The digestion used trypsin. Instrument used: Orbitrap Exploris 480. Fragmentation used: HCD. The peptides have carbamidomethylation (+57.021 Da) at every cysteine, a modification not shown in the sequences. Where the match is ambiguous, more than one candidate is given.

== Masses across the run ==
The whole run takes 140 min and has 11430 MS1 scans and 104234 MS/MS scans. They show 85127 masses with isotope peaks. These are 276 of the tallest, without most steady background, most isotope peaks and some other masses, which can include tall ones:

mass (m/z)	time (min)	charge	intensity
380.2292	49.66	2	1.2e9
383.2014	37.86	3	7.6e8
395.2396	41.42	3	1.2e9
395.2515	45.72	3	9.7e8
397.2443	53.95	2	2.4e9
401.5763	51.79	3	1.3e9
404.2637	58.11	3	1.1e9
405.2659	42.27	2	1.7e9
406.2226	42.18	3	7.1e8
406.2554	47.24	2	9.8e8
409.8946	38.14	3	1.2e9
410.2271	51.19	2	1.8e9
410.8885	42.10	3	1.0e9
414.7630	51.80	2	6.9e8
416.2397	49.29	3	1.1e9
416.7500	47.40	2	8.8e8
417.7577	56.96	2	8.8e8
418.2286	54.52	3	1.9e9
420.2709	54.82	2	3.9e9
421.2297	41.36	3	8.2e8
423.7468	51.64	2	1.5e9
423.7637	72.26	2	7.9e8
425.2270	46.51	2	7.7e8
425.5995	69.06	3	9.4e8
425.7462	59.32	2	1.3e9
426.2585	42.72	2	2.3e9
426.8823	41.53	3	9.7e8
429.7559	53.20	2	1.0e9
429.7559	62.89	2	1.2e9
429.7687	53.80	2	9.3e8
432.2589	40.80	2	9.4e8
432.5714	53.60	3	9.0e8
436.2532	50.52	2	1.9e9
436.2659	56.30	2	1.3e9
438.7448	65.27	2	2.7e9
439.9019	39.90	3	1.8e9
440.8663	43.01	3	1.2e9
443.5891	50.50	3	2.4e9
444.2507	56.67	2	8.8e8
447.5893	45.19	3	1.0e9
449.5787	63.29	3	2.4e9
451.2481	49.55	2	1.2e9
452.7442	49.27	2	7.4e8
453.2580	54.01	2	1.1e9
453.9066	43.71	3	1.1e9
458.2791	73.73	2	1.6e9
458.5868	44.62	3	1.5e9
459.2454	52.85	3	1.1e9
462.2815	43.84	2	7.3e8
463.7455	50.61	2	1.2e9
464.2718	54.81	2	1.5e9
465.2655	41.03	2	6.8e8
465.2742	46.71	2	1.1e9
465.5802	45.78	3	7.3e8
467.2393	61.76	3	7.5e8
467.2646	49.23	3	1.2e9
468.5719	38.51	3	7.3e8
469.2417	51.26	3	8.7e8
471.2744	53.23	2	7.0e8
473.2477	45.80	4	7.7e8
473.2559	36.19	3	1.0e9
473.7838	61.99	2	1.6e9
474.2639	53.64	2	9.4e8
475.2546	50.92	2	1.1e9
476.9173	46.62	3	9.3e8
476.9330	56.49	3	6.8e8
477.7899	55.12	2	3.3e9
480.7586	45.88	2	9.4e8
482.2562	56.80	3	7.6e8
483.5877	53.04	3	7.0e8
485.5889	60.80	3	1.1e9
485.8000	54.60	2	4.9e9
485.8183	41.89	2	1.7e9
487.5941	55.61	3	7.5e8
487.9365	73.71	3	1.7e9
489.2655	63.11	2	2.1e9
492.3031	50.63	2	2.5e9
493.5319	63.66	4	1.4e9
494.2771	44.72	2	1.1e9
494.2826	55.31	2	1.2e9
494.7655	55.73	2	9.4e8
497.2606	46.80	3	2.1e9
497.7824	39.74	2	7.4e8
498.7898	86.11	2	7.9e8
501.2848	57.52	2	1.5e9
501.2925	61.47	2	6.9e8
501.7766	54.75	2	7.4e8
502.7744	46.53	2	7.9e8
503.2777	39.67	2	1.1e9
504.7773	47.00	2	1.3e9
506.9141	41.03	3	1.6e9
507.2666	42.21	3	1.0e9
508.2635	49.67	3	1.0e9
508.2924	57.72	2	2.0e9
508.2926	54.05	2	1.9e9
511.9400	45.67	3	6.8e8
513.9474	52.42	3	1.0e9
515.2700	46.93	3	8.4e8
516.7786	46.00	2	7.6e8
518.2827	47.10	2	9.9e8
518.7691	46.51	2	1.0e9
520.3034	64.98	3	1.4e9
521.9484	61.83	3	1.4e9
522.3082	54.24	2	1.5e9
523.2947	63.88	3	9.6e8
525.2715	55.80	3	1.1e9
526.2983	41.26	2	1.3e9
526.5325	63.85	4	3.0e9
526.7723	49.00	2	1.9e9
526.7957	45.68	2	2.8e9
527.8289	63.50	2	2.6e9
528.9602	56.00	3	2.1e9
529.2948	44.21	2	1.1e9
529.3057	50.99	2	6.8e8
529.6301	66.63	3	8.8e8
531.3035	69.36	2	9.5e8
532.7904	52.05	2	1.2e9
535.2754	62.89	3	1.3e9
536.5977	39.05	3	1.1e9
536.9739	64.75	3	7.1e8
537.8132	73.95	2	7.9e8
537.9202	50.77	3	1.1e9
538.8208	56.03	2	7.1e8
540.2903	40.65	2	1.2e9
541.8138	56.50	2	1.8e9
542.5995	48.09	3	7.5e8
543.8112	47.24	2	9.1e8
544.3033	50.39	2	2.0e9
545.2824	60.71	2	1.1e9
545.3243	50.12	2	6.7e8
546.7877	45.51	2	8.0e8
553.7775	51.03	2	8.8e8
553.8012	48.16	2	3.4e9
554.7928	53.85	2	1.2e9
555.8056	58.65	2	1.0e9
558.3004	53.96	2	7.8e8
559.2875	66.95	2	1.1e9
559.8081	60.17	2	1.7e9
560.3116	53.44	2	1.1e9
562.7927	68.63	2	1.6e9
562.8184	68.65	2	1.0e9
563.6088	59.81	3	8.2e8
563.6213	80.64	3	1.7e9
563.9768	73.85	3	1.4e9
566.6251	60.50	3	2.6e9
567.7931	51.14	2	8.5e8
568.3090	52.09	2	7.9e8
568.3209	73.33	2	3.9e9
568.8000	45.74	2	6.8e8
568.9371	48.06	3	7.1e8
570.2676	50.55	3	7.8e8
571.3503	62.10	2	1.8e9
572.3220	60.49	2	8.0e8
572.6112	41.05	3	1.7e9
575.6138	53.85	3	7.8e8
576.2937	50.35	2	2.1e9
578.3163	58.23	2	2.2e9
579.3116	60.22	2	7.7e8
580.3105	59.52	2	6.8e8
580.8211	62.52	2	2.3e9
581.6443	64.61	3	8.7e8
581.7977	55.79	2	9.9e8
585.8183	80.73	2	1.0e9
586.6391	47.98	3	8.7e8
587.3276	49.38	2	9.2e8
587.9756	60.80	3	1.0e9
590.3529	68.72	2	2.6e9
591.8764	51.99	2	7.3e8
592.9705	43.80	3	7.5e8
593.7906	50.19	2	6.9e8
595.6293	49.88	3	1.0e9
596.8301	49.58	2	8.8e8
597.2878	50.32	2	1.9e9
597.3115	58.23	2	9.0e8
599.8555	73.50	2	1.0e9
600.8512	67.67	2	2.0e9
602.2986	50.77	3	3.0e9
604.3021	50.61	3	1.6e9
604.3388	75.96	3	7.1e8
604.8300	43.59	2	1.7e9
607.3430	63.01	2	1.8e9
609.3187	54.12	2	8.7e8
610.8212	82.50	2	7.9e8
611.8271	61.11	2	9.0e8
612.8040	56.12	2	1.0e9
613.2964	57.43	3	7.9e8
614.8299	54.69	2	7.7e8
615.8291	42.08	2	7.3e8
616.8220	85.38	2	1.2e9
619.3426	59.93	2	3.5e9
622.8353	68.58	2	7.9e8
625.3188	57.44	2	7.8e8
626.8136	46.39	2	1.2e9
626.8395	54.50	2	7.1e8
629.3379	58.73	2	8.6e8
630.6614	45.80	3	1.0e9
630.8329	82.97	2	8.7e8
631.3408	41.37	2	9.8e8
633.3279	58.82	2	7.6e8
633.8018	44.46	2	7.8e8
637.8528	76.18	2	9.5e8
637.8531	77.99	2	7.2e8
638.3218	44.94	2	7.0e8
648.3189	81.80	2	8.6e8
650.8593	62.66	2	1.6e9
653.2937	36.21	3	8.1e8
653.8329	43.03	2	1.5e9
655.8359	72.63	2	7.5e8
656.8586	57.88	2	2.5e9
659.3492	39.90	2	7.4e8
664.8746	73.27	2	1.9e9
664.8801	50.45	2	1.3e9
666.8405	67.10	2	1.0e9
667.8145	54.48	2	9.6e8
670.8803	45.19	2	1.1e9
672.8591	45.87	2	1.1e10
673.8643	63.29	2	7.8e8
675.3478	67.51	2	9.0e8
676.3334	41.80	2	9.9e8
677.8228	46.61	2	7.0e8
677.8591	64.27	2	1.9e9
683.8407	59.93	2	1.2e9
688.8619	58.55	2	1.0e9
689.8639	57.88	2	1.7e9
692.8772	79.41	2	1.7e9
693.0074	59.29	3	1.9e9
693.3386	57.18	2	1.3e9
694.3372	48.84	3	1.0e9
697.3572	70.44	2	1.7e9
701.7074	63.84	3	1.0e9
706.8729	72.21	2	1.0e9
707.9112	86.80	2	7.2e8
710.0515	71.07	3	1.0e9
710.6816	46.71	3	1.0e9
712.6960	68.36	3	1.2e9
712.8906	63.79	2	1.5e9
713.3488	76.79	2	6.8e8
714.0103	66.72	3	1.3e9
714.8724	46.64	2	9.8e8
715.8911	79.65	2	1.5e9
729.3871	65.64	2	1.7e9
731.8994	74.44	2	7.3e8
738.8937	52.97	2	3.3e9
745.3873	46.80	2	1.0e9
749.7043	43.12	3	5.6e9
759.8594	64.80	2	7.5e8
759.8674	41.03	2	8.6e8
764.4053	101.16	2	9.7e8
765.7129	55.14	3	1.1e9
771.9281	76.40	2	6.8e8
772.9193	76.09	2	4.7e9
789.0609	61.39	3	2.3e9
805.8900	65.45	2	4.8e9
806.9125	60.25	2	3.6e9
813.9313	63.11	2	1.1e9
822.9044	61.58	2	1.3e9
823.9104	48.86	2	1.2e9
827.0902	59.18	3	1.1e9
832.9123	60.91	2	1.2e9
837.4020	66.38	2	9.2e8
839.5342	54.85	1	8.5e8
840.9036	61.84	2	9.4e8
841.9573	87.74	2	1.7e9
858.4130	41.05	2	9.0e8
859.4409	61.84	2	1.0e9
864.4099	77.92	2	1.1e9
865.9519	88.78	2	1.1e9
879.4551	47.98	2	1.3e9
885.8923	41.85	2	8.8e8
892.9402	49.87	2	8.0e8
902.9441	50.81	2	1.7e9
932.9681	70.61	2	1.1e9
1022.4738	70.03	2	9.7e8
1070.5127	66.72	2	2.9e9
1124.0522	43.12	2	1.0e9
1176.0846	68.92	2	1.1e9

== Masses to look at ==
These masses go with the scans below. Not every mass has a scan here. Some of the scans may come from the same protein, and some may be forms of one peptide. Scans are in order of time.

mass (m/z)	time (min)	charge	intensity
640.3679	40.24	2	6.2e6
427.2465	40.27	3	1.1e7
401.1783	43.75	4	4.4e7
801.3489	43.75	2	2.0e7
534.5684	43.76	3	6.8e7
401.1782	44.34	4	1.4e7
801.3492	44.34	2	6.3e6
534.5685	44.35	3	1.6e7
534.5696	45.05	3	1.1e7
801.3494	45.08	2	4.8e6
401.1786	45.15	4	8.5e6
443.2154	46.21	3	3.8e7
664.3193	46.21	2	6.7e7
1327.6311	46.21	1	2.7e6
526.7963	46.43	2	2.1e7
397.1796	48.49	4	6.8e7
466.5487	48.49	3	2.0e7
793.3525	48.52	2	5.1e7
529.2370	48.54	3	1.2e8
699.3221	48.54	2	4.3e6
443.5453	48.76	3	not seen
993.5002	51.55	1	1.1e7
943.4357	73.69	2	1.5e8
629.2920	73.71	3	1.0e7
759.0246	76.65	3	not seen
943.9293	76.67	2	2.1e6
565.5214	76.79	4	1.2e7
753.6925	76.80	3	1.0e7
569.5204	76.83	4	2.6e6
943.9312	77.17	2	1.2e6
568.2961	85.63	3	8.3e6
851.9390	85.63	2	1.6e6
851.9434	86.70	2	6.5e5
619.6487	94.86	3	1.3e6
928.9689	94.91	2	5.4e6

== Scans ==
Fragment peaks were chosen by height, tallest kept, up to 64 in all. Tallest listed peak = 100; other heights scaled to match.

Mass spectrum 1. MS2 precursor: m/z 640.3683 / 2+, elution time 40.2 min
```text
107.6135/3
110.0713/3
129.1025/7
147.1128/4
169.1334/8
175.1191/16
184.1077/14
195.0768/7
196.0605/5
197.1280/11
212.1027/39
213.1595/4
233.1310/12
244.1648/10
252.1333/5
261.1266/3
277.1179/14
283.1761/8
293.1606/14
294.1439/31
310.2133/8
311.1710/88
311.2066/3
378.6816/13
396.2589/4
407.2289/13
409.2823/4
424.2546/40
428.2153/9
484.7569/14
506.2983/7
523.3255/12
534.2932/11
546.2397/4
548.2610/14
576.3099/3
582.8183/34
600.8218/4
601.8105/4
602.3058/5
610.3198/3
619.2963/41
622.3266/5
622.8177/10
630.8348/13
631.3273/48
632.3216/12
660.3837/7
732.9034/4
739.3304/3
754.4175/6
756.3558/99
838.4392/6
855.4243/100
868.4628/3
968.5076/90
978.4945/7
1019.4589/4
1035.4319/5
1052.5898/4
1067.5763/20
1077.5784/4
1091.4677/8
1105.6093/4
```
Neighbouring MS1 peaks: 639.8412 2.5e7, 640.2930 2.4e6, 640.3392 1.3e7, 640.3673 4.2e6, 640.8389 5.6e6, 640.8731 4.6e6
Best match: ARALNPTNPVAR [0.90]
From: Pyruvate:ferredoxin (Flavodoxin) oxidoreductase (nifJ, A0AAQ0LLQ6, Bacteroides intestinalis)
Annotation: 175.1191 y1, 754.4175 y7, 838.4392 b8, 868.4628 y8, 1052.5898 y10, 1105.6093 b11
Another precursor seems to contribute: NPVIVHANCVR, charge 2, m/z 639.84; its peaks: 212.1027 b2, 311.1710 b3, 424.2546 b4, 523.3255 b5, 548.2610 y4, 619.2963 y5, 660.3837 b6, 756.3558 y6, 855.4243 y7, 968.5076 y8, 1067.5763 y9

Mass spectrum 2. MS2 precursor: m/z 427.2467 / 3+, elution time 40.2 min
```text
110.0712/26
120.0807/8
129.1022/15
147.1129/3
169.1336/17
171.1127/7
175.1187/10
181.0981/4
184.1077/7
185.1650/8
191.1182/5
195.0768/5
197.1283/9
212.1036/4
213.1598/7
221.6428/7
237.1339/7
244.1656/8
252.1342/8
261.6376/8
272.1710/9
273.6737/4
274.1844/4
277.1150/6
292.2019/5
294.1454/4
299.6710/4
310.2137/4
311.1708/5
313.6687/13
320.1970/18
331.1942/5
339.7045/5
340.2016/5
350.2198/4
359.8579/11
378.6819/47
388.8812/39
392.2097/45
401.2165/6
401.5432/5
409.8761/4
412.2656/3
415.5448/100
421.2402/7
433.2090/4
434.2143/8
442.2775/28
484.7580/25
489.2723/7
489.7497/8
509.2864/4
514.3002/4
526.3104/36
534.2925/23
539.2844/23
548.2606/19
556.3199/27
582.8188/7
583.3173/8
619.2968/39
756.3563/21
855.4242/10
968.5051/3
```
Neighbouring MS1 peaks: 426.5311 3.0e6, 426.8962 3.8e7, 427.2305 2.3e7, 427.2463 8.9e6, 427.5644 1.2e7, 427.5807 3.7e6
Best match: ARALNPTNPVAR [0.90]
From: Pyruvate:ferredoxin (Flavodoxin) oxidoreductase (nifJ, A0AAQ0LLQ6, Bacteroides intestinalis)
Annotation: 175.1187 y1, 221.6428 y4++, 412.2656 b4, 421.2402 precursor-H2O+++, 442.2775 y4, 509.2864 b5-NH3, 526.3104 b5, 556.3199 y5
Another precursor seems to contribute: NPVIVHANCVR, charge 3, m/z 426.90; its peaks: 212.1036 b2, 311.1708 b3, 548.2606 y4, 619.2968 y5, 756.3563 y6, 855.4242 y7, 968.5051 y8

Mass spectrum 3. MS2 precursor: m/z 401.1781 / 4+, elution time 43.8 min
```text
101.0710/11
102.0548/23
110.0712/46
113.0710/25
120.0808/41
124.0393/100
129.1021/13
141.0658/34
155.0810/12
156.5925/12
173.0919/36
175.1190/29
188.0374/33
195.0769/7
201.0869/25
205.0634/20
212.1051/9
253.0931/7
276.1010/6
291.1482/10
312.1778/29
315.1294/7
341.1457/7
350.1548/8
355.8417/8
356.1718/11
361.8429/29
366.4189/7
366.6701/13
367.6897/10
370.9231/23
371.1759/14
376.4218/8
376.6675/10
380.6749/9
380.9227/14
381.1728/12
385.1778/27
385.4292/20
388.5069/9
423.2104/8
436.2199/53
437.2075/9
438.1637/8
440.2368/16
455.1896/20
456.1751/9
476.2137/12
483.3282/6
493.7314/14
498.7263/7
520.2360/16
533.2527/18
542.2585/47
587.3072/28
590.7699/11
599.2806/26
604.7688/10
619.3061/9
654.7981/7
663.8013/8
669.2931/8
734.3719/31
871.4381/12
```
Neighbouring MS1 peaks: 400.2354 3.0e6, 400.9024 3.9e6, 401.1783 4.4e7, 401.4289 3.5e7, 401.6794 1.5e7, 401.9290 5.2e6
Best match: GM[Oxidation]AENPDHFFQHR [0.99]
From: Pyruvate:ferredoxin (Flavodoxin) oxidoreductase (nifJ, A0AAQ0LLQ6, Bacteroides intestinalis)
Annotation: 101.0710 Q immonium, 102.0548 E immonium, 110.0712 H immonium, 120.0808 F immonium, 141.0658 b2-CH4SO, 156.5925 y2++, 173.0919 AE-CO internal, 175.1190 y1, 201.0869 AE internal, 205.0634 b2, 253.0931 DH internal, 276.1010 b3, 291.1482 y6+++, 312.1778 y2, 315.1294 AEN internal, 341.1457 b4-CH4SO, 361.8429 y8+++, 367.6897 y5++, 385.1778 precursor-CH4SO++++, 385.4292 precursor-CH4SO++++ M+1, 423.2104 y3-NH3, 436.2199 y6++, 440.2368 y3, 455.1896 b5-CH4SO, 456.1751 ENPD internal, 493.7314 y7++, 533.2527 y8-H2O++, 542.2585 y8++, 587.3072 y4, 590.7699 y9-NH3++, 599.2806 y9++, 654.7981 y10-H2O++, 663.8013 y10++, 734.3719 y5, 871.4381 y6

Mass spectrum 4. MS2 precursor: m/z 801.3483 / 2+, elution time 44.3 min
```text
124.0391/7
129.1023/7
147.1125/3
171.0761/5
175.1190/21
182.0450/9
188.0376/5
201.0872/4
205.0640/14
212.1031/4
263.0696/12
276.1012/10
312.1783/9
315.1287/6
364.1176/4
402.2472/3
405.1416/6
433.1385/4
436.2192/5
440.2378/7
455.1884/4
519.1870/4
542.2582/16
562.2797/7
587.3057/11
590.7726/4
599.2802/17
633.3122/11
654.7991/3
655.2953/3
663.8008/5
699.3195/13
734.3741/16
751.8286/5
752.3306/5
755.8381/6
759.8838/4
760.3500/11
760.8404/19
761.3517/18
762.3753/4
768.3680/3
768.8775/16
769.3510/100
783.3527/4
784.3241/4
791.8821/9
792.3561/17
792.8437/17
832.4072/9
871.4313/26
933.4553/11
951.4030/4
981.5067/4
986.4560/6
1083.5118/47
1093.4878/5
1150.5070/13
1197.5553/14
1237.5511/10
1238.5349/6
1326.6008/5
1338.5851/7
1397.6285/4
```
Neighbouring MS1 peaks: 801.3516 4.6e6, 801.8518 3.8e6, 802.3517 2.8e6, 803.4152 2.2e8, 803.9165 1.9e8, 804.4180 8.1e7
The same neutral mass as scan 3, at another charge. The peaks in common include scan 3's y3, y4, y5, y6, y6++, y8++, y9++ and y10++.
Best match: GM[Oxidation]AENPDHFFQHR [0.99]
From: Pyruvate:ferredoxin (Flavodoxin) oxidoreductase (nifJ, A0AAQ0LLQ6, Bacteroides intestinalis)
Annotation: 175.1190 y1, 201.0872 AE internal, 205.0640 b2, 212.1031 b3-CH4SO, 276.1012 b3, 312.1783 y2, 315.1287 AEN internal, 405.1416 b4, 436.2192 y6++, 440.2378 y3, 455.1884 b5-CH4SO, 519.1870 b5, 542.2582 y8++, 587.3057 y4, 590.7726 y9-NH3++, 599.2802 y9++, 654.7991 y10-H2O++, 655.2953 y10-NH3++, 663.8008 y10++, 699.3195 y11++, 734.3741 y5, 769.3510 precursor-CH4SO++, 792.8437 precursor-NH3++, 871.4313 y6, 986.4560 y7, 1083.5118 y8, 1197.5553 y9, 1326.6008 y10, 1397.6285 y11

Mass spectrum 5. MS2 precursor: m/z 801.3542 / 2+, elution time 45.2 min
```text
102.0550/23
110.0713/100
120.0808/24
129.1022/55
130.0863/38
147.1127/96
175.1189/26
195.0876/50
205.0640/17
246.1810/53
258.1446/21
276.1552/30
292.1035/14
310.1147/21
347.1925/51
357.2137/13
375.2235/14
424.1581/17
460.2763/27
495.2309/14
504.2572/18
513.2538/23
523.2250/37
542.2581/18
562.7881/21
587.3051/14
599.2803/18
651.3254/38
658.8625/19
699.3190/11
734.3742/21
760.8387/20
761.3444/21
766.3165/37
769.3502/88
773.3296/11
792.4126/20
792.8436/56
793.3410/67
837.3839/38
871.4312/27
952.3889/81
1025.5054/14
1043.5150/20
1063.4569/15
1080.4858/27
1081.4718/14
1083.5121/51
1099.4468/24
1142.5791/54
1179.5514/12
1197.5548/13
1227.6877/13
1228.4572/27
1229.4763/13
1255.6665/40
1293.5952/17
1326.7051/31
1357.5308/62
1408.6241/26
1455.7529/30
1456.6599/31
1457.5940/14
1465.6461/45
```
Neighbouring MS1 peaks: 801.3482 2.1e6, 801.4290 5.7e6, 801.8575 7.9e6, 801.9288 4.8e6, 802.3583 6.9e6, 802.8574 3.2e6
Same neutral mass as scan 3, in a different charge state. The peaks in common include scan 3's b2, y1, y4, y5, y6, y8++ and y9++.
Best match: GM[Oxidation]AENPDHFFQHR [0.90]
From: Pyruvate:ferredoxin (Flavodoxin) oxidoreductase (nifJ, A0AAQ0LLQ6, Bacteroides intestinalis)
Annotation: 102.0550 E immonium, 110.0713 H immonium, 120.0808 F immonium, 175.1189 y1, 205.0640 b2, 542.2581 y8++, 587.3051 y4, 599.2803 y9++, 699.3190 y11++, 734.3742 y5, 769.3502 precursor-CH4SO++, 871.4312 y6, 1083.5121 y8, 1179.5514 y9-H2O, 1197.5548 y9
Another precursor seems to contribute: HGDNVQDADFEEVK, charge 2, m/z 801.85; its peaks: 147.1127 y1, 195.0876 b2, 246.1810 y2, 310.1147 b3, 375.2235 y3, 424.1581 b4, 523.2250 b5, 766.3165 b7, 1080.4858 y9, 1099.4468 b10, 1293.5952 y11, 1357.5308 b12, 1408.6241 y12, 1465.6461 y13

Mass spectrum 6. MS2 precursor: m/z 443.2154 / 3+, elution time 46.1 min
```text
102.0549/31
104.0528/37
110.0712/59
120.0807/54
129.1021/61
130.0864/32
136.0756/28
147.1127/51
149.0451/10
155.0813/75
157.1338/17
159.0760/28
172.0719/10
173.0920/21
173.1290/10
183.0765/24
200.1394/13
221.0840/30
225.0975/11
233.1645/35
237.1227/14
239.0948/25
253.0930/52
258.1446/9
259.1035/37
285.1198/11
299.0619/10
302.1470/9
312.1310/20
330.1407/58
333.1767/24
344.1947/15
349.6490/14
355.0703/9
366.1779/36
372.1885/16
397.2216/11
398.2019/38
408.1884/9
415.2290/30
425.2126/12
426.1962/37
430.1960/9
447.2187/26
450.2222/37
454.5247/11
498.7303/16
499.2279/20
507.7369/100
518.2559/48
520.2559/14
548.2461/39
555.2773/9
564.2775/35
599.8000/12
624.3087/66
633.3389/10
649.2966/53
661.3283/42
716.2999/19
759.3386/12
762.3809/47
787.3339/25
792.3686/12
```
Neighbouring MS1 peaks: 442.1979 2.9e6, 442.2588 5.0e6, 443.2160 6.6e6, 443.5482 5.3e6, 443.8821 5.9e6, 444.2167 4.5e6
Best match: EAIDHLMANGEK [0.99]
From: Pyruvate:ferredoxin (Flavodoxin) oxidoreductase (nifJ, A0AAQ0LLQ6, Bacteroides intestinalis)
Annotation: 102.0549 a1, 104.0528 M immonium, 110.0712 H immonium, 129.1021 y1-H2O, 130.0864 y1-NH3, 147.1127 y1, 172.0719 NG internal, 173.0920 a2, 183.0765 b2-H2O, 225.0975 DH-CO internal, 253.0930 DH internal, 258.1446 y2-H2O, 333.1767 y3, 366.1779 IDH internal, 430.1960 y4-NH3, 447.2187 y4, 450.2222 y8++, 498.7303 y9-H2O++, 499.2279 y9-NH3++, 507.7369 y9++, 518.2559 y5, 548.2461 b5-H2O, 555.2773 y10-H2O++, 564.2775 y10++, 599.8000 y11++, 649.2966 y6, 661.3283 b6-H2O, 762.3809 y7, 792.3686 b7-H2O

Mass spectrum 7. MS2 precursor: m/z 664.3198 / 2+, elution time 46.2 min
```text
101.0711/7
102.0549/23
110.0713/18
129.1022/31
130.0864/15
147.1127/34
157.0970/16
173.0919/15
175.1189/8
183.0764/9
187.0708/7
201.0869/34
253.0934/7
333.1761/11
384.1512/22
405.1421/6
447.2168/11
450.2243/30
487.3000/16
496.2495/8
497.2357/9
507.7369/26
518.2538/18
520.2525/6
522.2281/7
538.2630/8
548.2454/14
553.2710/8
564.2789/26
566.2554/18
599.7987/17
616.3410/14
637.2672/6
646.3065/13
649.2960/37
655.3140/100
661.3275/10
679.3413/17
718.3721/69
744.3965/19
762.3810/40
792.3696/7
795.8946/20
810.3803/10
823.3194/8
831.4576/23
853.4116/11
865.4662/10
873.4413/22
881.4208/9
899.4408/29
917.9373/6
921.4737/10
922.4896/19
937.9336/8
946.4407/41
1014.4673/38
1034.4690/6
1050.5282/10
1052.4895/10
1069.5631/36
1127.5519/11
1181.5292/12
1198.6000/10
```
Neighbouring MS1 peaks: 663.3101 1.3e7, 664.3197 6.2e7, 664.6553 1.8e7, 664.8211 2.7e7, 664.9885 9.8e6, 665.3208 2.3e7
Same neutral mass as scan 6, at another charge and at about the same time. The peaks in common include scan 6's y4, y5, y6, y7, y8++, y9++, y10++ and y11++.
Best match: EAIDHLMANGEK [0.99]
From: Pyruvate:ferredoxin (Flavodoxin) oxidoreductase (nifJ, A0AAQ0LLQ6, Bacteroides intestinalis)
Annotation: 102.0549 a1, 110.0713 H immonium, 129.1022 y1-H2O, 130.0864 y1-NH3, 147.1127 y1, 173.0919 a2, 183.0764 b2-H2O, 187.0708 GE internal, 201.0869 b2, 253.0934 DH internal, 333.1761 y3, 447.2168 y4, 450.2243 y8++, 507.7369 y9++, 518.2538 y5, 538.2630 a5, 548.2454 b5-H2O, 564.2789 y10++, 566.2554 b5, 599.7987 y11++, 649.2960 y6, 655.3140 precursor-H2O++, 661.3275 b6-H2O, 679.3413 b6, 762.3810 y7, 792.3696 b7-H2O, 810.3803 b7, 881.4208 b8, 899.4408 y8, 1014.4673 y9, 1034.4690 b10-H2O, 1052.4895 b10, 1127.5519 y10, 1181.5292 b11, 1198.6000 y11
Another precursor seems to contribute: VGEDGPTHEPVEQEAQIR, charge 3, m/z 664.32; its peaks: 157.0970 b2, 175.1189 y1, 487.3000 y4, 616.3410 y5, 744.3965 y6, 873.4413 y7, 1069.5631 y9

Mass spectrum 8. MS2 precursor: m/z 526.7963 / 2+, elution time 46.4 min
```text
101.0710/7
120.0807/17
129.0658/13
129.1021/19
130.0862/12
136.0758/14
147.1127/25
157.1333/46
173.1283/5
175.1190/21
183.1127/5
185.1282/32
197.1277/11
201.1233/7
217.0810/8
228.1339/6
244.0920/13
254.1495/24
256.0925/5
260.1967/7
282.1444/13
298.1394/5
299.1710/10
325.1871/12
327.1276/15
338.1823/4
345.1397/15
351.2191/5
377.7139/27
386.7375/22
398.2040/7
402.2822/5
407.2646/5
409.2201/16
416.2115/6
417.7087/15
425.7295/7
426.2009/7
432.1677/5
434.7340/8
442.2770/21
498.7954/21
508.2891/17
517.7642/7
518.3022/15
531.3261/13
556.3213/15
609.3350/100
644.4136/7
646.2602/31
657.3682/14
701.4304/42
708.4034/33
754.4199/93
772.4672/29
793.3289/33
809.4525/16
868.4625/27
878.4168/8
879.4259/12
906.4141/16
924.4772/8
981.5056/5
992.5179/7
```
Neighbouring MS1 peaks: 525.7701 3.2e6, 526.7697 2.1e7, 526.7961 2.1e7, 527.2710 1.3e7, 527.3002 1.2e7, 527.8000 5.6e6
Relative to scan 2, this peptide measures about 227.14 Da lighter. Shared peaks include scan 2's y1, y4 and y5. Shifted by that mass: that scan's b4 to 185.1282 (b2 here), b5 to 299.1710 (b3 here).
Best match: ALNPTNPVAR [0.99]
From: Pyruvate:ferredoxin (Flavodoxin) oxidoreductase (nifJ, A0AAQ0LLQ6, Bacteroides intestinalis)
Annotation: 157.1333 a2, 175.1190 y1, 185.1282 b2, 282.1444 b3-NH3, 299.1710 b3, 325.1871 LNP internal, 377.7139 y7++, 425.7295 y8-H2O++, 434.7340 y8++, 442.2770 y4, 556.3213 y5, 657.3682 y6, 754.4199 y7, 868.4625 y8
Another precursor seems to contribute: AGDTVTVAYR, charge 2, m/z 526.77; its peaks: 129.0658 b2, 244.0920 b3, 338.1823 y2, 345.1397 b4, 409.2201 y3, 508.2891 y4, 609.3350 y5, 708.4034 y6, 809.4525 y7, 924.4772 y8, 981.5056 y9

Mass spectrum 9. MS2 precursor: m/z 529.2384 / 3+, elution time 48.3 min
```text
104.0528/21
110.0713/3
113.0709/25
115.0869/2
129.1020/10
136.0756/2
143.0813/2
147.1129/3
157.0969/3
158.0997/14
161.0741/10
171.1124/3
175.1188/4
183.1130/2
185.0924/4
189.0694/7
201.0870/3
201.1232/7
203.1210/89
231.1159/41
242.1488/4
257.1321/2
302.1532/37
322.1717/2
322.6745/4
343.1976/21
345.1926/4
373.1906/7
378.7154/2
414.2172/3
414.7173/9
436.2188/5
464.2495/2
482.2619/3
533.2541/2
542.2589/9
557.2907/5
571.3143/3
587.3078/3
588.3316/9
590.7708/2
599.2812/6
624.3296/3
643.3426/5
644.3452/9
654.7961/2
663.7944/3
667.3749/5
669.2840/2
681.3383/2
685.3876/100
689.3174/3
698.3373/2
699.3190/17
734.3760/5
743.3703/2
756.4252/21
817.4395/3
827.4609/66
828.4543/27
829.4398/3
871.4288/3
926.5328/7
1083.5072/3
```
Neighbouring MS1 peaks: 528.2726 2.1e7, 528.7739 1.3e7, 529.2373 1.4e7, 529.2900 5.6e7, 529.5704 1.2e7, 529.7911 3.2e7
Relative to scan 4, the neutral mass is about 15.99 Da lighter. Recurring here: that scan's y5, y6, y6++, y8, y8++, y9++, y10++ and y11++. Shifted by that mass: that scan's b2 to 189.0694.
Best match: GMAENPDHFFQHR [0.99]
From: Pyruvate:ferredoxin (Flavodoxin) oxidoreductase (nifJ, A0AAQ0LLQ6, Bacteroides intestinalis)
Annotation: 104.0528 M immonium, 110.0713 H immonium, 161.0741 a2, 175.1188 y1, 189.0694 b2, 436.2188 y6++, 533.2541 y8-H2O++, 542.2589 y8++, 587.3078 y4, 590.7708 y9-NH3++, 599.2812 y9++, 654.7961 y10-H2O++, 663.7944 y10++, 699.3190 y11++, 734.3760 y5, 871.4288 y6, 1083.5072 y8
Another precursor seems to contribute: MVAAPPSSIGK, charge 2, m/z 529.29; its peaks: 147.1129 y1, 231.1159 b2, 302.1532 b3, 373.1906 b4, 588.3316 y6, 685.3876 y7, 756.4252 y8, 827.4609 y9, 926.5328 y10

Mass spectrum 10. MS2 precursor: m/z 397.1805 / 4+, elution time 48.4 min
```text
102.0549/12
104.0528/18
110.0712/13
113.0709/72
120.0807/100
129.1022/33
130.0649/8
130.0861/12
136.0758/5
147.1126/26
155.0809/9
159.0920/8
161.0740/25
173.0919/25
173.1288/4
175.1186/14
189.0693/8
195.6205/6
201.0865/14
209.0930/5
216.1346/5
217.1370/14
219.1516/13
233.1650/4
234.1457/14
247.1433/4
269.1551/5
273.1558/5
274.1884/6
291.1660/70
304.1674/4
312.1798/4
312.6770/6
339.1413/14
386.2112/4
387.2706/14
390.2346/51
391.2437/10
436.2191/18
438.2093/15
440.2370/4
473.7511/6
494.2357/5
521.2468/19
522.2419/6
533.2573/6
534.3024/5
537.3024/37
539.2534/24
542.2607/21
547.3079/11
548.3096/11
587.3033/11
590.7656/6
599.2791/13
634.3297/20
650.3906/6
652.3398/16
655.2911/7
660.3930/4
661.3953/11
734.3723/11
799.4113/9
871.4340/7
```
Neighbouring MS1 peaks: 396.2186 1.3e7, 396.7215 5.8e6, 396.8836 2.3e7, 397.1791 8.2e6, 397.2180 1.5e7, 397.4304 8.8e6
The same neutral mass as scan 9, in a different charge state and at about the same time. The peaks in common include scan 9's b2, y1, y4, y5, y6, y6++, y8++ and y9++.
Best match: GMAENPDHFFQHR [0.99]
From: Pyruvate:ferredoxin (Flavodoxin) oxidoreductase (nifJ, A0AAQ0LLQ6, Bacteroides intestinalis)
Annotation: 102.0549 E immonium, 104.0528 M immonium, 110.0712 H immonium, 120.0807 F immonium, 161.0740 a2, 175.1186 y1, 189.0693 b2, 312.1798 y2, 436.2191 y6++, 440.2370 y3, 533.2573 y8-H2O++, 542.2607 y8++, 587.3033 y4, 590.7656 y9-NH3++, 599.2791 y9++, 655.2911 y10-NH3++, 734.3723 y5, 871.4340 y6
Another precursor seems to contribute: SNHVTLFVGSK, charge 3, m/z 396.88; its peaks: 147.1126 y1, 234.1457 y2, 291.1660 y3, 339.1413 b3, 390.2346 y4, 438.2093 b4, 537.3024 y5, 539.2534 b5, 650.3906 y6, 652.3398 b6, 799.4113 b7

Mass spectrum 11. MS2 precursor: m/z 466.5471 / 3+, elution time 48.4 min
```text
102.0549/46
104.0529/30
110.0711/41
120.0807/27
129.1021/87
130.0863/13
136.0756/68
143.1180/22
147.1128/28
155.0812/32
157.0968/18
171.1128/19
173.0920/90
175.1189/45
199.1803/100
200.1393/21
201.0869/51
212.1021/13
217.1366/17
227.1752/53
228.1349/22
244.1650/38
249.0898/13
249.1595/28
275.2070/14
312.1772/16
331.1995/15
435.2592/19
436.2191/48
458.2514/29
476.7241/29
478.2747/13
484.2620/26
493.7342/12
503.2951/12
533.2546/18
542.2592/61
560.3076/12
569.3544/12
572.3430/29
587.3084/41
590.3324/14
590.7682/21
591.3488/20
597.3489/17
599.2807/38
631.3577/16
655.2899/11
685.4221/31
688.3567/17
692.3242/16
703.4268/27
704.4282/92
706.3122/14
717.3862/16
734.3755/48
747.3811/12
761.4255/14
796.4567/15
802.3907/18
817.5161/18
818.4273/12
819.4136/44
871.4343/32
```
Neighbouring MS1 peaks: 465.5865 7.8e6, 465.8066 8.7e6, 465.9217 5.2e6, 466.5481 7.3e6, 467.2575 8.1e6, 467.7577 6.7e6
Compared with scan 10, this peptide measures about 188.07 Da lighter. The two peak together, so the shorter may have broken off the longer in the ion source. Shared peaks include that scan's y1, y2, y4, y5, y6, y6++, y8++ and y9++.
Best match: AENPDHFFQHR [0.99]
From: Pyruvate:ferredoxin (Flavodoxin) oxidoreductase (nifJ, A0AAQ0LLQ6, Bacteroides intestinalis)
Annotation: 102.0549 E immonium, 110.0711 H immonium, 120.0807 F immonium, 173.0920 a2, 175.1189 y1, 201.0869 b2, 312.1772 y2, 436.2191 y6++, 493.7342 y7++, 533.2546 y8-H2O++, 542.2592 y8++, 587.3084 y4, 590.7682 y9-NH3++, 599.2807 y9++, 655.2899 y10-NH3++, 734.3755 y5, 871.4343 y6

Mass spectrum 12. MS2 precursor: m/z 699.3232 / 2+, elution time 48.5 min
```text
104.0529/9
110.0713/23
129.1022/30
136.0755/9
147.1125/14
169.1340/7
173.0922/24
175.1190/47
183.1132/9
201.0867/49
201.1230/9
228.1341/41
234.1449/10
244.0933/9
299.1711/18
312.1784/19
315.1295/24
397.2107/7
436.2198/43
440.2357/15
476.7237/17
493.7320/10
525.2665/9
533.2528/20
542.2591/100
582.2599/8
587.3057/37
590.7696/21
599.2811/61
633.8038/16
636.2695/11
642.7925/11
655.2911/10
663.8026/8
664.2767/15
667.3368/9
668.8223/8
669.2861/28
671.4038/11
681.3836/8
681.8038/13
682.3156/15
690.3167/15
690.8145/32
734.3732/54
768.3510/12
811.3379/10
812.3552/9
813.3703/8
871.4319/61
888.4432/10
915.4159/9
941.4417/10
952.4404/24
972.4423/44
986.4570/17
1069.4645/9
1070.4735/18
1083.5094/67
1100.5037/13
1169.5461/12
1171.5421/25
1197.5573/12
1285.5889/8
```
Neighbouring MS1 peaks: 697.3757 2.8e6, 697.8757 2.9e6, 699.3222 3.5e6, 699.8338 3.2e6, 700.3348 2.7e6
Same neutral mass as scan 11, in a different charge state and at about the same time. Recurring here: that scan's y2, y4, y5, y6, y6++, y7++, y8++ and y9++.
Best match: AENPDHFFQHR [0.99]
From: Pyruvate:ferredoxin (Flavodoxin) oxidoreductase (nifJ, A0AAQ0LLQ6, Bacteroides intestinalis)
Annotation: 110.0713 H immonium, 173.0922 a2, 175.1190 y1, 201.0867 b2, 244.0933 EN internal, 312.1784 y2, 315.1295 b3, 436.2198 y6++, 440.2357 y3, 493.7320 y7++, 533.2528 y8-H2O++, 542.2591 y8++, 587.3057 y4, 590.7696 y9-NH3++, 599.2811 y9++, 655.2911 y10-NH3++, 663.8026 y10++, 690.3167 precursor-H2O++, 690.8145 precursor-NH3++, 734.3732 y5, 811.3379 b7, 871.4319 y6, 986.4570 y7, 1083.5094 y8, 1197.5573 y9

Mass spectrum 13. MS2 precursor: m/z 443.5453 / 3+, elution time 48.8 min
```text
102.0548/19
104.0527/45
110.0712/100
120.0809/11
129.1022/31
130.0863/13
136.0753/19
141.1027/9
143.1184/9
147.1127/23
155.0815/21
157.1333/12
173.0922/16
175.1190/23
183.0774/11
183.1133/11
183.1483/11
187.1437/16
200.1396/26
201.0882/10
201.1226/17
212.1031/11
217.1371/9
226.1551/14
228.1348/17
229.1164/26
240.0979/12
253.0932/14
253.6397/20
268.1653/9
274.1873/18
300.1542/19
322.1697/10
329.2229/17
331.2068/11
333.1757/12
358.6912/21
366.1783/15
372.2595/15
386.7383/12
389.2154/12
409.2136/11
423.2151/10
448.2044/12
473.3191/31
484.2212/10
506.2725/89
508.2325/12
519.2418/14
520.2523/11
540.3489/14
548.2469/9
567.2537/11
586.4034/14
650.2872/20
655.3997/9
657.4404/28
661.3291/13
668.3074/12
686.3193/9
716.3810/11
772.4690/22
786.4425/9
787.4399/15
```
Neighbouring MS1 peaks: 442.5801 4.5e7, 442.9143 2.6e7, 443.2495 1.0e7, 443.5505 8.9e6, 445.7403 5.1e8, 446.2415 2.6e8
Against scan 7, this peptide measures about 0.99 Da heavier. Recurring here: scan 7's b2, y1 and y3. Shifted by that mass, divided by the ion's charge: scan 7's y4 to 448.2044, y5 to 519.2418, y6 to 650.2872, y9++ to 508.2325.
Best match: EAIDHLMAN[Deamidated]GEK [0.99]
From: Pyruvate:ferredoxin (Flavodoxin) oxidoreductase (nifJ, A0AAQ0LLQ6, Bacteroides intestinalis)
Annotation: 102.0548 a1, 104.0527 M immonium, 110.0712 H immonium, 129.1022 y1-H2O, 130.0863 y1-NH3, 147.1127 y1, 173.0922 a2, 183.0774 b2-H2O, 201.0882 b2, 300.1542 AID internal, 333.1757 y3, 366.1783 IDH internal, 448.2044 y4, 508.2325 y9++, 519.2418 y5, 548.2469 b5-H2O, 650.2872 y6, 661.3291 b6-H2O

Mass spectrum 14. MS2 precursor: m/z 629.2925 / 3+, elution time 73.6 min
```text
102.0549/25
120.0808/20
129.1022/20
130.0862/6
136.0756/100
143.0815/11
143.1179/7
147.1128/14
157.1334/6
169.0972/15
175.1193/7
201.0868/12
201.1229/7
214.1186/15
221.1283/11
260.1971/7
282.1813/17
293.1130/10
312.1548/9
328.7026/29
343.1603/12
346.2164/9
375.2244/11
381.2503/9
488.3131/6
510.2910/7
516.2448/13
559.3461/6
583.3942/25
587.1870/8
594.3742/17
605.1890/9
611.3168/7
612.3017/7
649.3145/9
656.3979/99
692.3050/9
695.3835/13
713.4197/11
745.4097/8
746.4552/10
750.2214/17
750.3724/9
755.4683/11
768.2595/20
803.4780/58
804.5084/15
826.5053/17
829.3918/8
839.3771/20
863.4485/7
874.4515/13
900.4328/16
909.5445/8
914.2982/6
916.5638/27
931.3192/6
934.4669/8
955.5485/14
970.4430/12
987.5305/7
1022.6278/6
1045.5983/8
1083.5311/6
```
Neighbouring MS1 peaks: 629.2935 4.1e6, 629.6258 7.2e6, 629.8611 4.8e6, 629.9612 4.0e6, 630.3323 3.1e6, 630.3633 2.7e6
Best match: ESCNNYYEAVPAIVEK [0.99]
From: Pyruvate:ferredoxin (Flavodoxin) oxidoreductase (nifJ, A0AAQ0LLQ6, Bacteroides intestinalis)
Annotation: 102.0549 a1, 129.1022 y1-H2O, 130.0862 y1-NH3, 136.0756 Y immonium, 147.1128 y1, 282.1813 PAI internal, 328.7026 y6++, 375.2244 y3, 381.2503 VPAI internal, 488.3131 y4, 510.2910 PAIVE internal, 559.3461 y5, 587.1870 b5-H2O, 656.3979 y6, 755.4683 y7, 768.2595 b6, 826.5053 y8, 914.2982 b7-NH3, 931.3192 b7, 955.5485 y9
Another precursor seems to contribute: AAAELGYPVIVR, charge 2, m/z 629.86; its peaks: 143.0815 b2, 175.1193 y1, 214.1186 b3, 343.1603 b4, 583.3942 y5, 746.4552 y6, 803.4780 y7, 916.5638 y8, 1045.5983 y9

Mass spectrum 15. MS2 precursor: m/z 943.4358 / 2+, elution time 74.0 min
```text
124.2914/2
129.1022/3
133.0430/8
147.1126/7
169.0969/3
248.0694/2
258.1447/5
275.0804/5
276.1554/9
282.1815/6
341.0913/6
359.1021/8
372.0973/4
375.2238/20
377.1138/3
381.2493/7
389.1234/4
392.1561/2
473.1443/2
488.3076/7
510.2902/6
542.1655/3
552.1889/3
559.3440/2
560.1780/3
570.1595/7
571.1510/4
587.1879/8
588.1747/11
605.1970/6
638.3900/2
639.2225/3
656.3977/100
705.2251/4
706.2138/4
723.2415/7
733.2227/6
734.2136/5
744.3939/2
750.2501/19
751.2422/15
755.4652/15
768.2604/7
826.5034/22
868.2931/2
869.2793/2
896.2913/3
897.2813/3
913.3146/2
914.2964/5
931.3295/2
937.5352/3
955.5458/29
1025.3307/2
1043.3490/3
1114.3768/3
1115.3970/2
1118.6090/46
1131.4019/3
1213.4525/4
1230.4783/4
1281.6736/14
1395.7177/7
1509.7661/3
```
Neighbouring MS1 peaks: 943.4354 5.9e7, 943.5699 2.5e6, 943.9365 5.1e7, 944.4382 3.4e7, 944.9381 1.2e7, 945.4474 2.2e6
The same neutral mass as scan 14, in a different charge state and at about the same time. Shared peaks include scan 14's y1, y3, y4, y5, y6, y7, y8 and y9.
Best match: ESCNNYYEAVPAIVEK [0.99]
From: Pyruvate:ferredoxin (Flavodoxin) oxidoreductase (nifJ, A0AAQ0LLQ6, Bacteroides intestinalis)
Annotation: 129.1022 y1-H2O, 133.0430 C(cam) immonium, 147.1126 y1, 169.0969 PA internal, 248.0694 SC internal, 258.1447 y2-H2O, 275.0804 CN internal, 276.1554 y2, 282.1815 PAI internal, 359.1021 b3-H2O, 375.2238 y3, 377.1138 b3, 381.2493 VPAI internal, 389.1234 CNN internal, 392.1561 NNY internal, 473.1443 b4-H2O, 488.3076 y4, 510.2902 PAIVE internal, 552.1889 CNNY internal, 559.3440 y5, 587.1879 b5-H2O, 588.1747 b5-NH3, 605.1970 b5, 638.3900 y6-H2O, 656.3977 y6, 750.2501 b6-H2O, 751.2422 b6-NH3, 755.4652 y7, 768.2604 b6, 826.5034 y8, 913.3146 b7-H2O, 914.2964 b7-NH3, 931.3295 b7, 937.5352 y9-H2O, 955.5458 y9, 1043.3490 b8-NH3, 1114.3768 b9-NH3, 1118.6090 y10, 1131.4019 b9, 1213.4525 b10-NH3, 1230.4783 b10, 1281.6736 y11, 1395.7177 y12, 1509.7661 y13

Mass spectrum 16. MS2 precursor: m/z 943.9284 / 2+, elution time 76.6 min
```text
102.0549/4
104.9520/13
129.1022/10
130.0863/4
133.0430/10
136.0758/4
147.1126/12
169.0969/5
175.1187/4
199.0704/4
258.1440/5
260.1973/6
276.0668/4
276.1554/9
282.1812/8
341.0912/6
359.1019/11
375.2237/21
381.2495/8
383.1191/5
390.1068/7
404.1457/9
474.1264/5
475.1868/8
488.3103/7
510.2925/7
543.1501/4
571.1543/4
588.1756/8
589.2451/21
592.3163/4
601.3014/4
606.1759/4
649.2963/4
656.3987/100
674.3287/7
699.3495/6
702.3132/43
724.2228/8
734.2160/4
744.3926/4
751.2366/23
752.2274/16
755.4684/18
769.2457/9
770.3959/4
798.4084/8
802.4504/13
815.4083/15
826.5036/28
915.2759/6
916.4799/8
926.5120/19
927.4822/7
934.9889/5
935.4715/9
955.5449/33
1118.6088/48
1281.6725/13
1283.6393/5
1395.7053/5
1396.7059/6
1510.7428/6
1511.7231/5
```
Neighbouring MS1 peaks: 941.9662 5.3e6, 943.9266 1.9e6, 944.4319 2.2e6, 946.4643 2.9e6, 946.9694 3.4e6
Relative to scan 15, the neutral mass is about 0.99 Da heavier. The peaks in common include that scan's y4, y6, y7, y8, y9, y10, y11 and y12. Shifted by that mass: that scan's b6 to 769.2457, y13 to 1510.7428.
Best match: ESCN[Deamidated]NYYEAVPAIVEK [0.90]; else ESCNN[Deamidated]YYEAVPAIVEK [0.10]
From: Pyruvate:ferredoxin (Flavodoxin) oxidoreductase (nifJ, A0AAQ0LLQ6, Bacteroides intestinalis)
Annotation (top candidate): 102.0549 a1, 129.1022 y1-H2O, 130.0863 y1-NH3, 133.0430 C(cam) immonium, 136.0758 Y immonium, 147.1126 y1, 169.0969 PA internal, 199.0704 b2-H2O, 258.1440 y2-H2O, 276.0668 CN[Deamidated] internal, 276.1554 y2, 282.1812 PAI internal, 359.1019 b3-H2O, 375.2237 y3, 381.2495 VPAI internal, 390.1068 CN[Deamidated]N internal, 474.1264 b4-H2O, 488.3103 y4, 510.2925 PAIVE internal, 588.1756 b5-H2O, 656.3987 y6, 751.2366 b6-H2O, 755.4684 y7, 769.2457 b6, 826.5036 y8, 915.2759 b7-NH3, 955.5449 y9, 1118.6088 y10, 1281.6725 y11, 1395.7053 y12, 1396.7059 y12 M+1, 1510.7428 y13

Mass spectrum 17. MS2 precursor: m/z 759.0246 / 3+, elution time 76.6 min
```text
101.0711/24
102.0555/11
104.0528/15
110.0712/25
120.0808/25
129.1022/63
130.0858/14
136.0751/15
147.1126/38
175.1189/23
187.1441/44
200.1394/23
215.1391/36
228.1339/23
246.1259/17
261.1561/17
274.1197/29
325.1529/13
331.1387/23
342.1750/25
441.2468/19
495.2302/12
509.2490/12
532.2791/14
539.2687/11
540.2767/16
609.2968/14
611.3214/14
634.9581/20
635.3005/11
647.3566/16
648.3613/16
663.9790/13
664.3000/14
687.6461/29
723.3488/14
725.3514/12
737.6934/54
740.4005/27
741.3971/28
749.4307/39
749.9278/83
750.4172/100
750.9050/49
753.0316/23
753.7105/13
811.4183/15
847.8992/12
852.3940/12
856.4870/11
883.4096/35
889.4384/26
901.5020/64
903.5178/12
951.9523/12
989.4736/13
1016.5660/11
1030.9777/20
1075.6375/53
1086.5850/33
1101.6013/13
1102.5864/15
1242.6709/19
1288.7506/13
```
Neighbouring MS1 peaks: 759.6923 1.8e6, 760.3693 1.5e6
Best match: TLASHALCIFGDHQDVM[Oxidation]STR [0.90]
From: Pyruvate:ferredoxin (Flavodoxin) oxidoreductase (nifJ, A0AAQ0LLQ6, Bacteroides intestinalis)
Annotation: 101.0711 Q immonium, 104.0528 M immonium, 110.0712 H immonium, 120.0808 F immonium, 175.1189 y1, 187.1441 a2, 215.1391 b2, 495.2302 y8++, 609.2968 y5, 687.6461 y18+++, 737.6934 precursor-CH4SO+++, 753.0316 precursor-H2O+++, 847.8992 y14++, 852.3940 y7, 883.4096 b16++, 1030.9777 y18++

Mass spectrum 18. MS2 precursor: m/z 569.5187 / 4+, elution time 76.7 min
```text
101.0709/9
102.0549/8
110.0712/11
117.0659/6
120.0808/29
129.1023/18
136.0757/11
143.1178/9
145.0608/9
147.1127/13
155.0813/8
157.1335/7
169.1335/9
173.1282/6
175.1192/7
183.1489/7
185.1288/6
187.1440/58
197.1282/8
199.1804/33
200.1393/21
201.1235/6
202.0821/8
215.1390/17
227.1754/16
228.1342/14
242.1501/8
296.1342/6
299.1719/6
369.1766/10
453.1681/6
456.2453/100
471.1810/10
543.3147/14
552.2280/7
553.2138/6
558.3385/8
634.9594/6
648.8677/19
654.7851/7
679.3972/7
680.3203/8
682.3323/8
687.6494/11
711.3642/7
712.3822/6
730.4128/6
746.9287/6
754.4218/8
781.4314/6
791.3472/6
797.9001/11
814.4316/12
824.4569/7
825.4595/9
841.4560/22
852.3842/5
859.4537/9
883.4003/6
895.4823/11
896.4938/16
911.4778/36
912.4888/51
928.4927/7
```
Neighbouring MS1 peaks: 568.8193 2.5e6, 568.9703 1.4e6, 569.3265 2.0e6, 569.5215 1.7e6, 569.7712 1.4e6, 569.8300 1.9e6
The same neutral mass as scan 17, at another charge and at about the same time. The peaks in common include scan 17's b2, y1, y7 and y18+++.
Best match: TLASHALCIFGDHQDVM[Oxidation]STR [0.90]
From: Pyruvate:ferredoxin (Flavodoxin) oxidoreductase (nifJ, A0AAQ0LLQ6, Bacteroides intestinalis)
Annotation: 101.0709 Q immonium, 110.0712 H immonium, 120.0808 F immonium, 175.1192 y1, 187.1440 a2, 197.1282 b2-H2O, 215.1390 b2, 296.1342 ASH internal, 634.9594 y16+++, 654.7851 y11++, 687.6494 y18+++, 791.3472 y13++, 852.3842 y7, 883.4003 y15++
Another precursor seems to contribute: NLASGFYLVR, charge 2, m/z 570.31; its peaks: 228.1342 b2, 299.1719 b3, 754.4218 y6, 841.4560 y7, 912.4888 y8

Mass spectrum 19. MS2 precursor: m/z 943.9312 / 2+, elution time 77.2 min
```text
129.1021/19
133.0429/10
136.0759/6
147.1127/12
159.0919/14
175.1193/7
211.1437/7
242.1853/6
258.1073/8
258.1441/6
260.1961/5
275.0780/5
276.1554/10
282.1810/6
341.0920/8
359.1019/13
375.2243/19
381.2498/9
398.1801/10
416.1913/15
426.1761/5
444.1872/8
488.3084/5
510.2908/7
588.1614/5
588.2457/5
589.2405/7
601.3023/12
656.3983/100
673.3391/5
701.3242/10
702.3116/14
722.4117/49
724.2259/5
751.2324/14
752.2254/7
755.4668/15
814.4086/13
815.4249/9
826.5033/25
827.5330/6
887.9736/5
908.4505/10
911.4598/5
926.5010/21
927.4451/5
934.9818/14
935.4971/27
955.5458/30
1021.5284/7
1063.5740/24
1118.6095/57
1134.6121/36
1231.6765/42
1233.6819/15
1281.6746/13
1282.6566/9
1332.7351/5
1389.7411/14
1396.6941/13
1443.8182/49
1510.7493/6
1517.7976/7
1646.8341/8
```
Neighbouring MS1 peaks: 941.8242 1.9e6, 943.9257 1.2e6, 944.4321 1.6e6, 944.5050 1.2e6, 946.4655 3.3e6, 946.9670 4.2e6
Same precursor as scan 16. A modification may sit on another residue here, which would move the fragments between the two sites. The peaks in common include that scan's y4, y6, y7, y8, y9, y10, y11 and y13.
Best match: ESCNN[Deamidated]YYEAVPAIVEK [0.85]; else ESCN[Deamidated]NYYEAVPAIVEK [0.15]
From: Pyruvate:ferredoxin (Flavodoxin) oxidoreductase (nifJ, A0AAQ0LLQ6, Bacteroides intestinalis)
Annotation (top candidate): 129.1021 y1-H2O, 133.0429 C(cam) immonium, 136.0759 Y immonium, 147.1127 y1, 258.1441 y2-H2O, 276.1554 y2, 282.1810 PAI internal, 359.1019 b3-H2O, 375.2243 y3, 381.2498 VPAI internal, 488.3084 y4, 510.2908 PAIVE internal, 656.3983 y6, 751.2324 b6-H2O, 752.2254 b6-NH3, 755.4668 y7, 826.5033 y8, 955.5458 y9, 1118.6095 y10, 1281.6746 y11, 1396.6941 y12, 1510.7493 y13

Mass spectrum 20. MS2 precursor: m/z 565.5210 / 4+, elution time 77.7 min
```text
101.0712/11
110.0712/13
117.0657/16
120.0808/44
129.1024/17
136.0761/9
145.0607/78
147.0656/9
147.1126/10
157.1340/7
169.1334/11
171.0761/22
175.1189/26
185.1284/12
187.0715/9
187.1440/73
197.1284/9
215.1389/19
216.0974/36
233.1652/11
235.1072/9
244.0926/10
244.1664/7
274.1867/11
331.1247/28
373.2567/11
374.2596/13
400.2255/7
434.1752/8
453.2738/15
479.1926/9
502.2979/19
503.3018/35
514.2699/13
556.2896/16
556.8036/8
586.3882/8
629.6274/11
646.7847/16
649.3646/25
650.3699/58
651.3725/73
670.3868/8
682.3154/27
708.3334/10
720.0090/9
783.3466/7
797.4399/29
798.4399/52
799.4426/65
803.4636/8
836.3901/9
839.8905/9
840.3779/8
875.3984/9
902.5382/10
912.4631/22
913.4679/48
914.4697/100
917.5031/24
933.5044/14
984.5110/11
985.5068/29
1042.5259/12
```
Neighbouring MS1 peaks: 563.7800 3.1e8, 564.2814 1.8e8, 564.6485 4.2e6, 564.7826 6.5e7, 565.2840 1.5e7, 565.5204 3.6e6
Relative to scan 18, this peptide measures about 15.99 Da lighter. Shared peaks include scan 18's b2 and y1. Shifted by that mass, divided by the ion's charge: that scan's y7 to 836.3901, y11++ to 646.7847, y13++ to 783.3466, y15++ to 875.3984, y16+++ to 629.6274.
Best match: TLASHALCIFGDHQDVMSTR [0.99]
From: Pyruvate:ferredoxin (Flavodoxin) oxidoreductase (nifJ, A0AAQ0LLQ6, Bacteroides intestinalis)
Annotation: 101.0712 Q immonium, 110.0712 H immonium, 120.0808 F immonium, 175.1189 y1, 187.1440 a2, 197.1284 b2-H2O, 215.1389 b2, 629.6274 y16+++, 646.7847 y11++, 682.3154 y18+++, 708.3334 y6, 720.0090 y19+++, 783.3466 y13++, 836.3901 y7, 839.8905 y14++, 875.3984 y15++

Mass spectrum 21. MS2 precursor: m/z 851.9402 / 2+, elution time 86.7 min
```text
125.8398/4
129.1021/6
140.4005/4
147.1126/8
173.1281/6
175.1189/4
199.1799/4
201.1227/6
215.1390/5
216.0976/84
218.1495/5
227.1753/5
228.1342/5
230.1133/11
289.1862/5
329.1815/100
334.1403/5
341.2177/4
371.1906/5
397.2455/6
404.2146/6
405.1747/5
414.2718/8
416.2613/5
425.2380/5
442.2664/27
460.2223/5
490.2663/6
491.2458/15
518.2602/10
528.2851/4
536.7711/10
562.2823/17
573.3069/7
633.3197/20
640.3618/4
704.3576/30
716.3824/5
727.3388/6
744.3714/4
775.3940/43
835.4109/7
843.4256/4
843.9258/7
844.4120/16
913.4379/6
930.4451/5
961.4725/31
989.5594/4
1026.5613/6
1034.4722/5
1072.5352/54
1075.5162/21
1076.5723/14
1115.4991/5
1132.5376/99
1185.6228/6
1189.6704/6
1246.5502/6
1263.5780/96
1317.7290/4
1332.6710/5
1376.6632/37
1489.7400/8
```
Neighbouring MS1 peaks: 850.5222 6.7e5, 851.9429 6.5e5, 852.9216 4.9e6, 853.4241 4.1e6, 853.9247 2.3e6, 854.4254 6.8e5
Best match: IAGEFLPCVFHVSAR [0.90]
From: Pyruvate:ferredoxin (Flavodoxin) oxidoreductase (nifJ, A0AAQ0LLQ6, Bacteroides intestinalis)
Annotation: 175.1189 y1, 371.1906 b4, 490.2663 a5, 518.2602 b5, 536.7711 y9++, 716.3824 y6, 843.4256 precursor-NH3++, 843.9258 precursor-NH3++ M+1, 1072.5352 y9, 1185.6228 y10
Another precursor seems to contribute: TNLLMGNWAAAASDAAK, charge 2, m/z 852.92; its peaks: 147.1126 y1, 216.0976 b2, 218.1495 y2, 289.1862 y3, 329.1815 b3, 404.2146 y4, 442.2664 b4, 491.2458 y5, 562.2823 y6, 573.3069 b5, 633.3197 y7, 704.3576 y8, 744.3714 b7, 775.3940 y9, 930.4451 b8, 961.4725 y10, 1075.5162 y11, 1132.5376 y12, 1263.5780 y13, 1376.6632 y14, 1489.7400 y15

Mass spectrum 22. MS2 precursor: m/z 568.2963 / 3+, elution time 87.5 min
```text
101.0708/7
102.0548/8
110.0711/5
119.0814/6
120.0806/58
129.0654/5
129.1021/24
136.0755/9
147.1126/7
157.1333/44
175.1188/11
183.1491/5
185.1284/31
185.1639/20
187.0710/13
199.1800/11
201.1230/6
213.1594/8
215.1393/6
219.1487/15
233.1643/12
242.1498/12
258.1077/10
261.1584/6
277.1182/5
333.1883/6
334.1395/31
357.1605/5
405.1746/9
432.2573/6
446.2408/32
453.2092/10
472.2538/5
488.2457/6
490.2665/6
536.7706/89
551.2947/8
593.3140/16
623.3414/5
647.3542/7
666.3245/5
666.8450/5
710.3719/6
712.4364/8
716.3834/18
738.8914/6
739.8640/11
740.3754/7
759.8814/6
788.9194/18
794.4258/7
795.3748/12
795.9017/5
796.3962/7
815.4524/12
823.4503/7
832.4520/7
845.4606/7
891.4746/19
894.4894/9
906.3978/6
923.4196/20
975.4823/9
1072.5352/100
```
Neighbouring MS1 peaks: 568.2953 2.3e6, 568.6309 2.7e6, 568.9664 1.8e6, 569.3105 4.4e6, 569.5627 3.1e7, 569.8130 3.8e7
Same neutral mass as scan 21, at another charge. Recurring here: that scan's y1, y6, y9 and y9++.
Best match: IAGEFLPCVFHVSAR [0.99]
From: Pyruvate:ferredoxin (Flavodoxin) oxidoreductase (nifJ, A0AAQ0LLQ6, Bacteroides intestinalis)
Annotation: 101.0708 AG-CO internal, 102.0548 E immonium, 110.0711 H immonium, 120.0806 F immonium, 129.0654 AG internal, 157.1333 a2, 175.1188 y1, 185.1284 b2, 187.0710 GE internal, 233.1643 FL-CO internal, 242.1498 b3, 258.1077 AGE internal, 261.1584 FL internal, 277.1182 EF internal, 333.1883 y3, 334.1395 GEF internal, 357.1605 PCV internal, 405.1746 AGEF internal, 432.2573 y4, 488.2457 y8++, 536.7706 y9++, 593.3140 y10++, 666.8450 y11++, 716.3834 y6, 759.8814 y13++, 815.4524 y7, 975.4823 y8, 1072.5352 y9

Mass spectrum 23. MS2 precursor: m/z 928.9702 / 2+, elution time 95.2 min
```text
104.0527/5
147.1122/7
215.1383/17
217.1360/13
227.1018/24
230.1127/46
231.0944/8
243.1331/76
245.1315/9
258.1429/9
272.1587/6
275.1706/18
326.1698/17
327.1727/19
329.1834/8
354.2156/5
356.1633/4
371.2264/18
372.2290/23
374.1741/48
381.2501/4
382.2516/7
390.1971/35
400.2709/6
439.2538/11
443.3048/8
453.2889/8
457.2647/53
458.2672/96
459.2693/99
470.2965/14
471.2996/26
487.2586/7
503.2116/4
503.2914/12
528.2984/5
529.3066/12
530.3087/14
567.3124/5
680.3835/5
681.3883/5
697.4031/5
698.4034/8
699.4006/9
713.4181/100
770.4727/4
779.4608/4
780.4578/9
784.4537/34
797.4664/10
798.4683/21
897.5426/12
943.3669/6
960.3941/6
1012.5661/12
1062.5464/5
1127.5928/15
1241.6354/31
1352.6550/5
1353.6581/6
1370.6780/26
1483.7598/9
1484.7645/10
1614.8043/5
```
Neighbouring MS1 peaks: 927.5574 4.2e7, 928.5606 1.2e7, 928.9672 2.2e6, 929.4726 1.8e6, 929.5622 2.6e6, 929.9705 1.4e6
Best match: IEMLENDDLAPLIDQK [0.99]
From: Pyruvate:ferredoxin (Flavodoxin) oxidoreductase (nifJ, A0AAQ0LLQ6, Bacteroides intestinalis)
Annotation: 104.0527 M immonium, 147.1122 y1, 215.1383 a2, 217.1360 ML-CO internal, 243.1331 b2, 245.1315 ML internal, 258.1429 y2-NH3, 275.1706 y2, 356.1633 b3-H2O, 374.1741 b3, 390.1971 y3, 439.2538 PLID internal, 487.2586 b4, 567.3124 PLIDQ internal, 713.4181 y6, 784.4537 y7, 897.5426 y8, 943.3669 b8-NH3, 960.3941 b8, 1012.5661 y9, 1127.5928 y10, 1241.6354 y11, 1352.6550 y12-H2O, 1353.6581 y12-NH3, 1370.6780 y12, 1483.7598 y13, 1484.7645 y13 M+1, 1614.8043 y14

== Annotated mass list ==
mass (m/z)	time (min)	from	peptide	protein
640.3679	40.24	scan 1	ARALNPTNPVAR	nifJ
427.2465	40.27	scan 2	ARALNPTNPVAR	nifJ
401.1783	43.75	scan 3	GM[Oxidation]AENPDHFFQHR	nifJ
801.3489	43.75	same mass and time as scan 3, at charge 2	GM[Oxidation]AENPDHFFQHR	nifJ
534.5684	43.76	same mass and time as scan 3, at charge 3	GM[Oxidation]AENPDHFFQHR	nifJ
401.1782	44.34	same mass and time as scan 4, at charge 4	GM[Oxidation]AENPDHFFQHR	nifJ
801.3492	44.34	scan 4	GM[Oxidation]AENPDHFFQHR	nifJ
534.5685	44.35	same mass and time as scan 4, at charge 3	GM[Oxidation]AENPDHFFQHR	nifJ
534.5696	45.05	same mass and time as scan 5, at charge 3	GM[Oxidation]AENPDHFFQHR	nifJ
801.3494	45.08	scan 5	GM[Oxidation]AENPDHFFQHR	nifJ
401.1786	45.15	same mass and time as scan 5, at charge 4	GM[Oxidation]AENPDHFFQHR	nifJ
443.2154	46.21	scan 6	EAIDHLMANGEK	nifJ
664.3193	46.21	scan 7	EAIDHLMANGEK	nifJ
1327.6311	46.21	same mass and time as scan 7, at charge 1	EAIDHLMANGEK	nifJ
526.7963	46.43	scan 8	ALNPTNPVAR	nifJ
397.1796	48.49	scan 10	GMAENPDHFFQHR	nifJ
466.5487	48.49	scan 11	AENPDHFFQHR	nifJ
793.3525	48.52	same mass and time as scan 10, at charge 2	GMAENPDHFFQHR	nifJ
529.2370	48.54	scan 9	GMAENPDHFFQHR	nifJ
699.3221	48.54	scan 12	AENPDHFFQHR	nifJ
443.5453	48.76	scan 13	EAIDHLMAN[Deamidated]GEK	nifJ
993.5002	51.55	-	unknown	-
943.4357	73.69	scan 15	ESCNNYYEAVPAIVEK	nifJ
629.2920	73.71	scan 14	ESCNNYYEAVPAIVEK	nifJ
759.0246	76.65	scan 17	TLASHALCIFGDHQDVM[Oxidation]STR	nifJ
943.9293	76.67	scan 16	ESCN[Deamidated]NYYEAVPAIVEK (site uncertain)	nifJ
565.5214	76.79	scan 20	TLASHALCIFGDHQDVMSTR	nifJ
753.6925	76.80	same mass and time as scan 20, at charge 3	TLASHALCIFGDHQDVMSTR	nifJ
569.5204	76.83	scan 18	TLASHALCIFGDHQDVM[Oxidation]STR	nifJ
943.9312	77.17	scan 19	ESCNN[Deamidated]YYEAVPAIVEK (site uncertain)	nifJ
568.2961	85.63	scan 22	IAGEFLPCVFHVSAR	nifJ
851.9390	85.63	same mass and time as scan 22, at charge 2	IAGEFLPCVFHVSAR	nifJ
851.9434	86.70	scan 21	IAGEFLPCVFHVSAR	nifJ
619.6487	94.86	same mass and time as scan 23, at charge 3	IEMLENDDLAPLIDQK	nifJ
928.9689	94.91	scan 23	IEMLENDDLAPLIDQK	nifJ

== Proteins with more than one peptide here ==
- Scans 1, 2, 3, 4, 5, 6, 7, 8, 9, 10, 11, 12, 13, 14, 15, 16, 17, 18, 19, 20, 21, 22 and 23: 9 peptides of Pyruvate:ferredoxin (Flavodoxin) oxidoreductase (nifJ, A0AAQ0LLQ6, Bacteroides intestinalis). These scans cover residues 102-136, 185-200, 207-247 and 287-298 of its 1185 residues.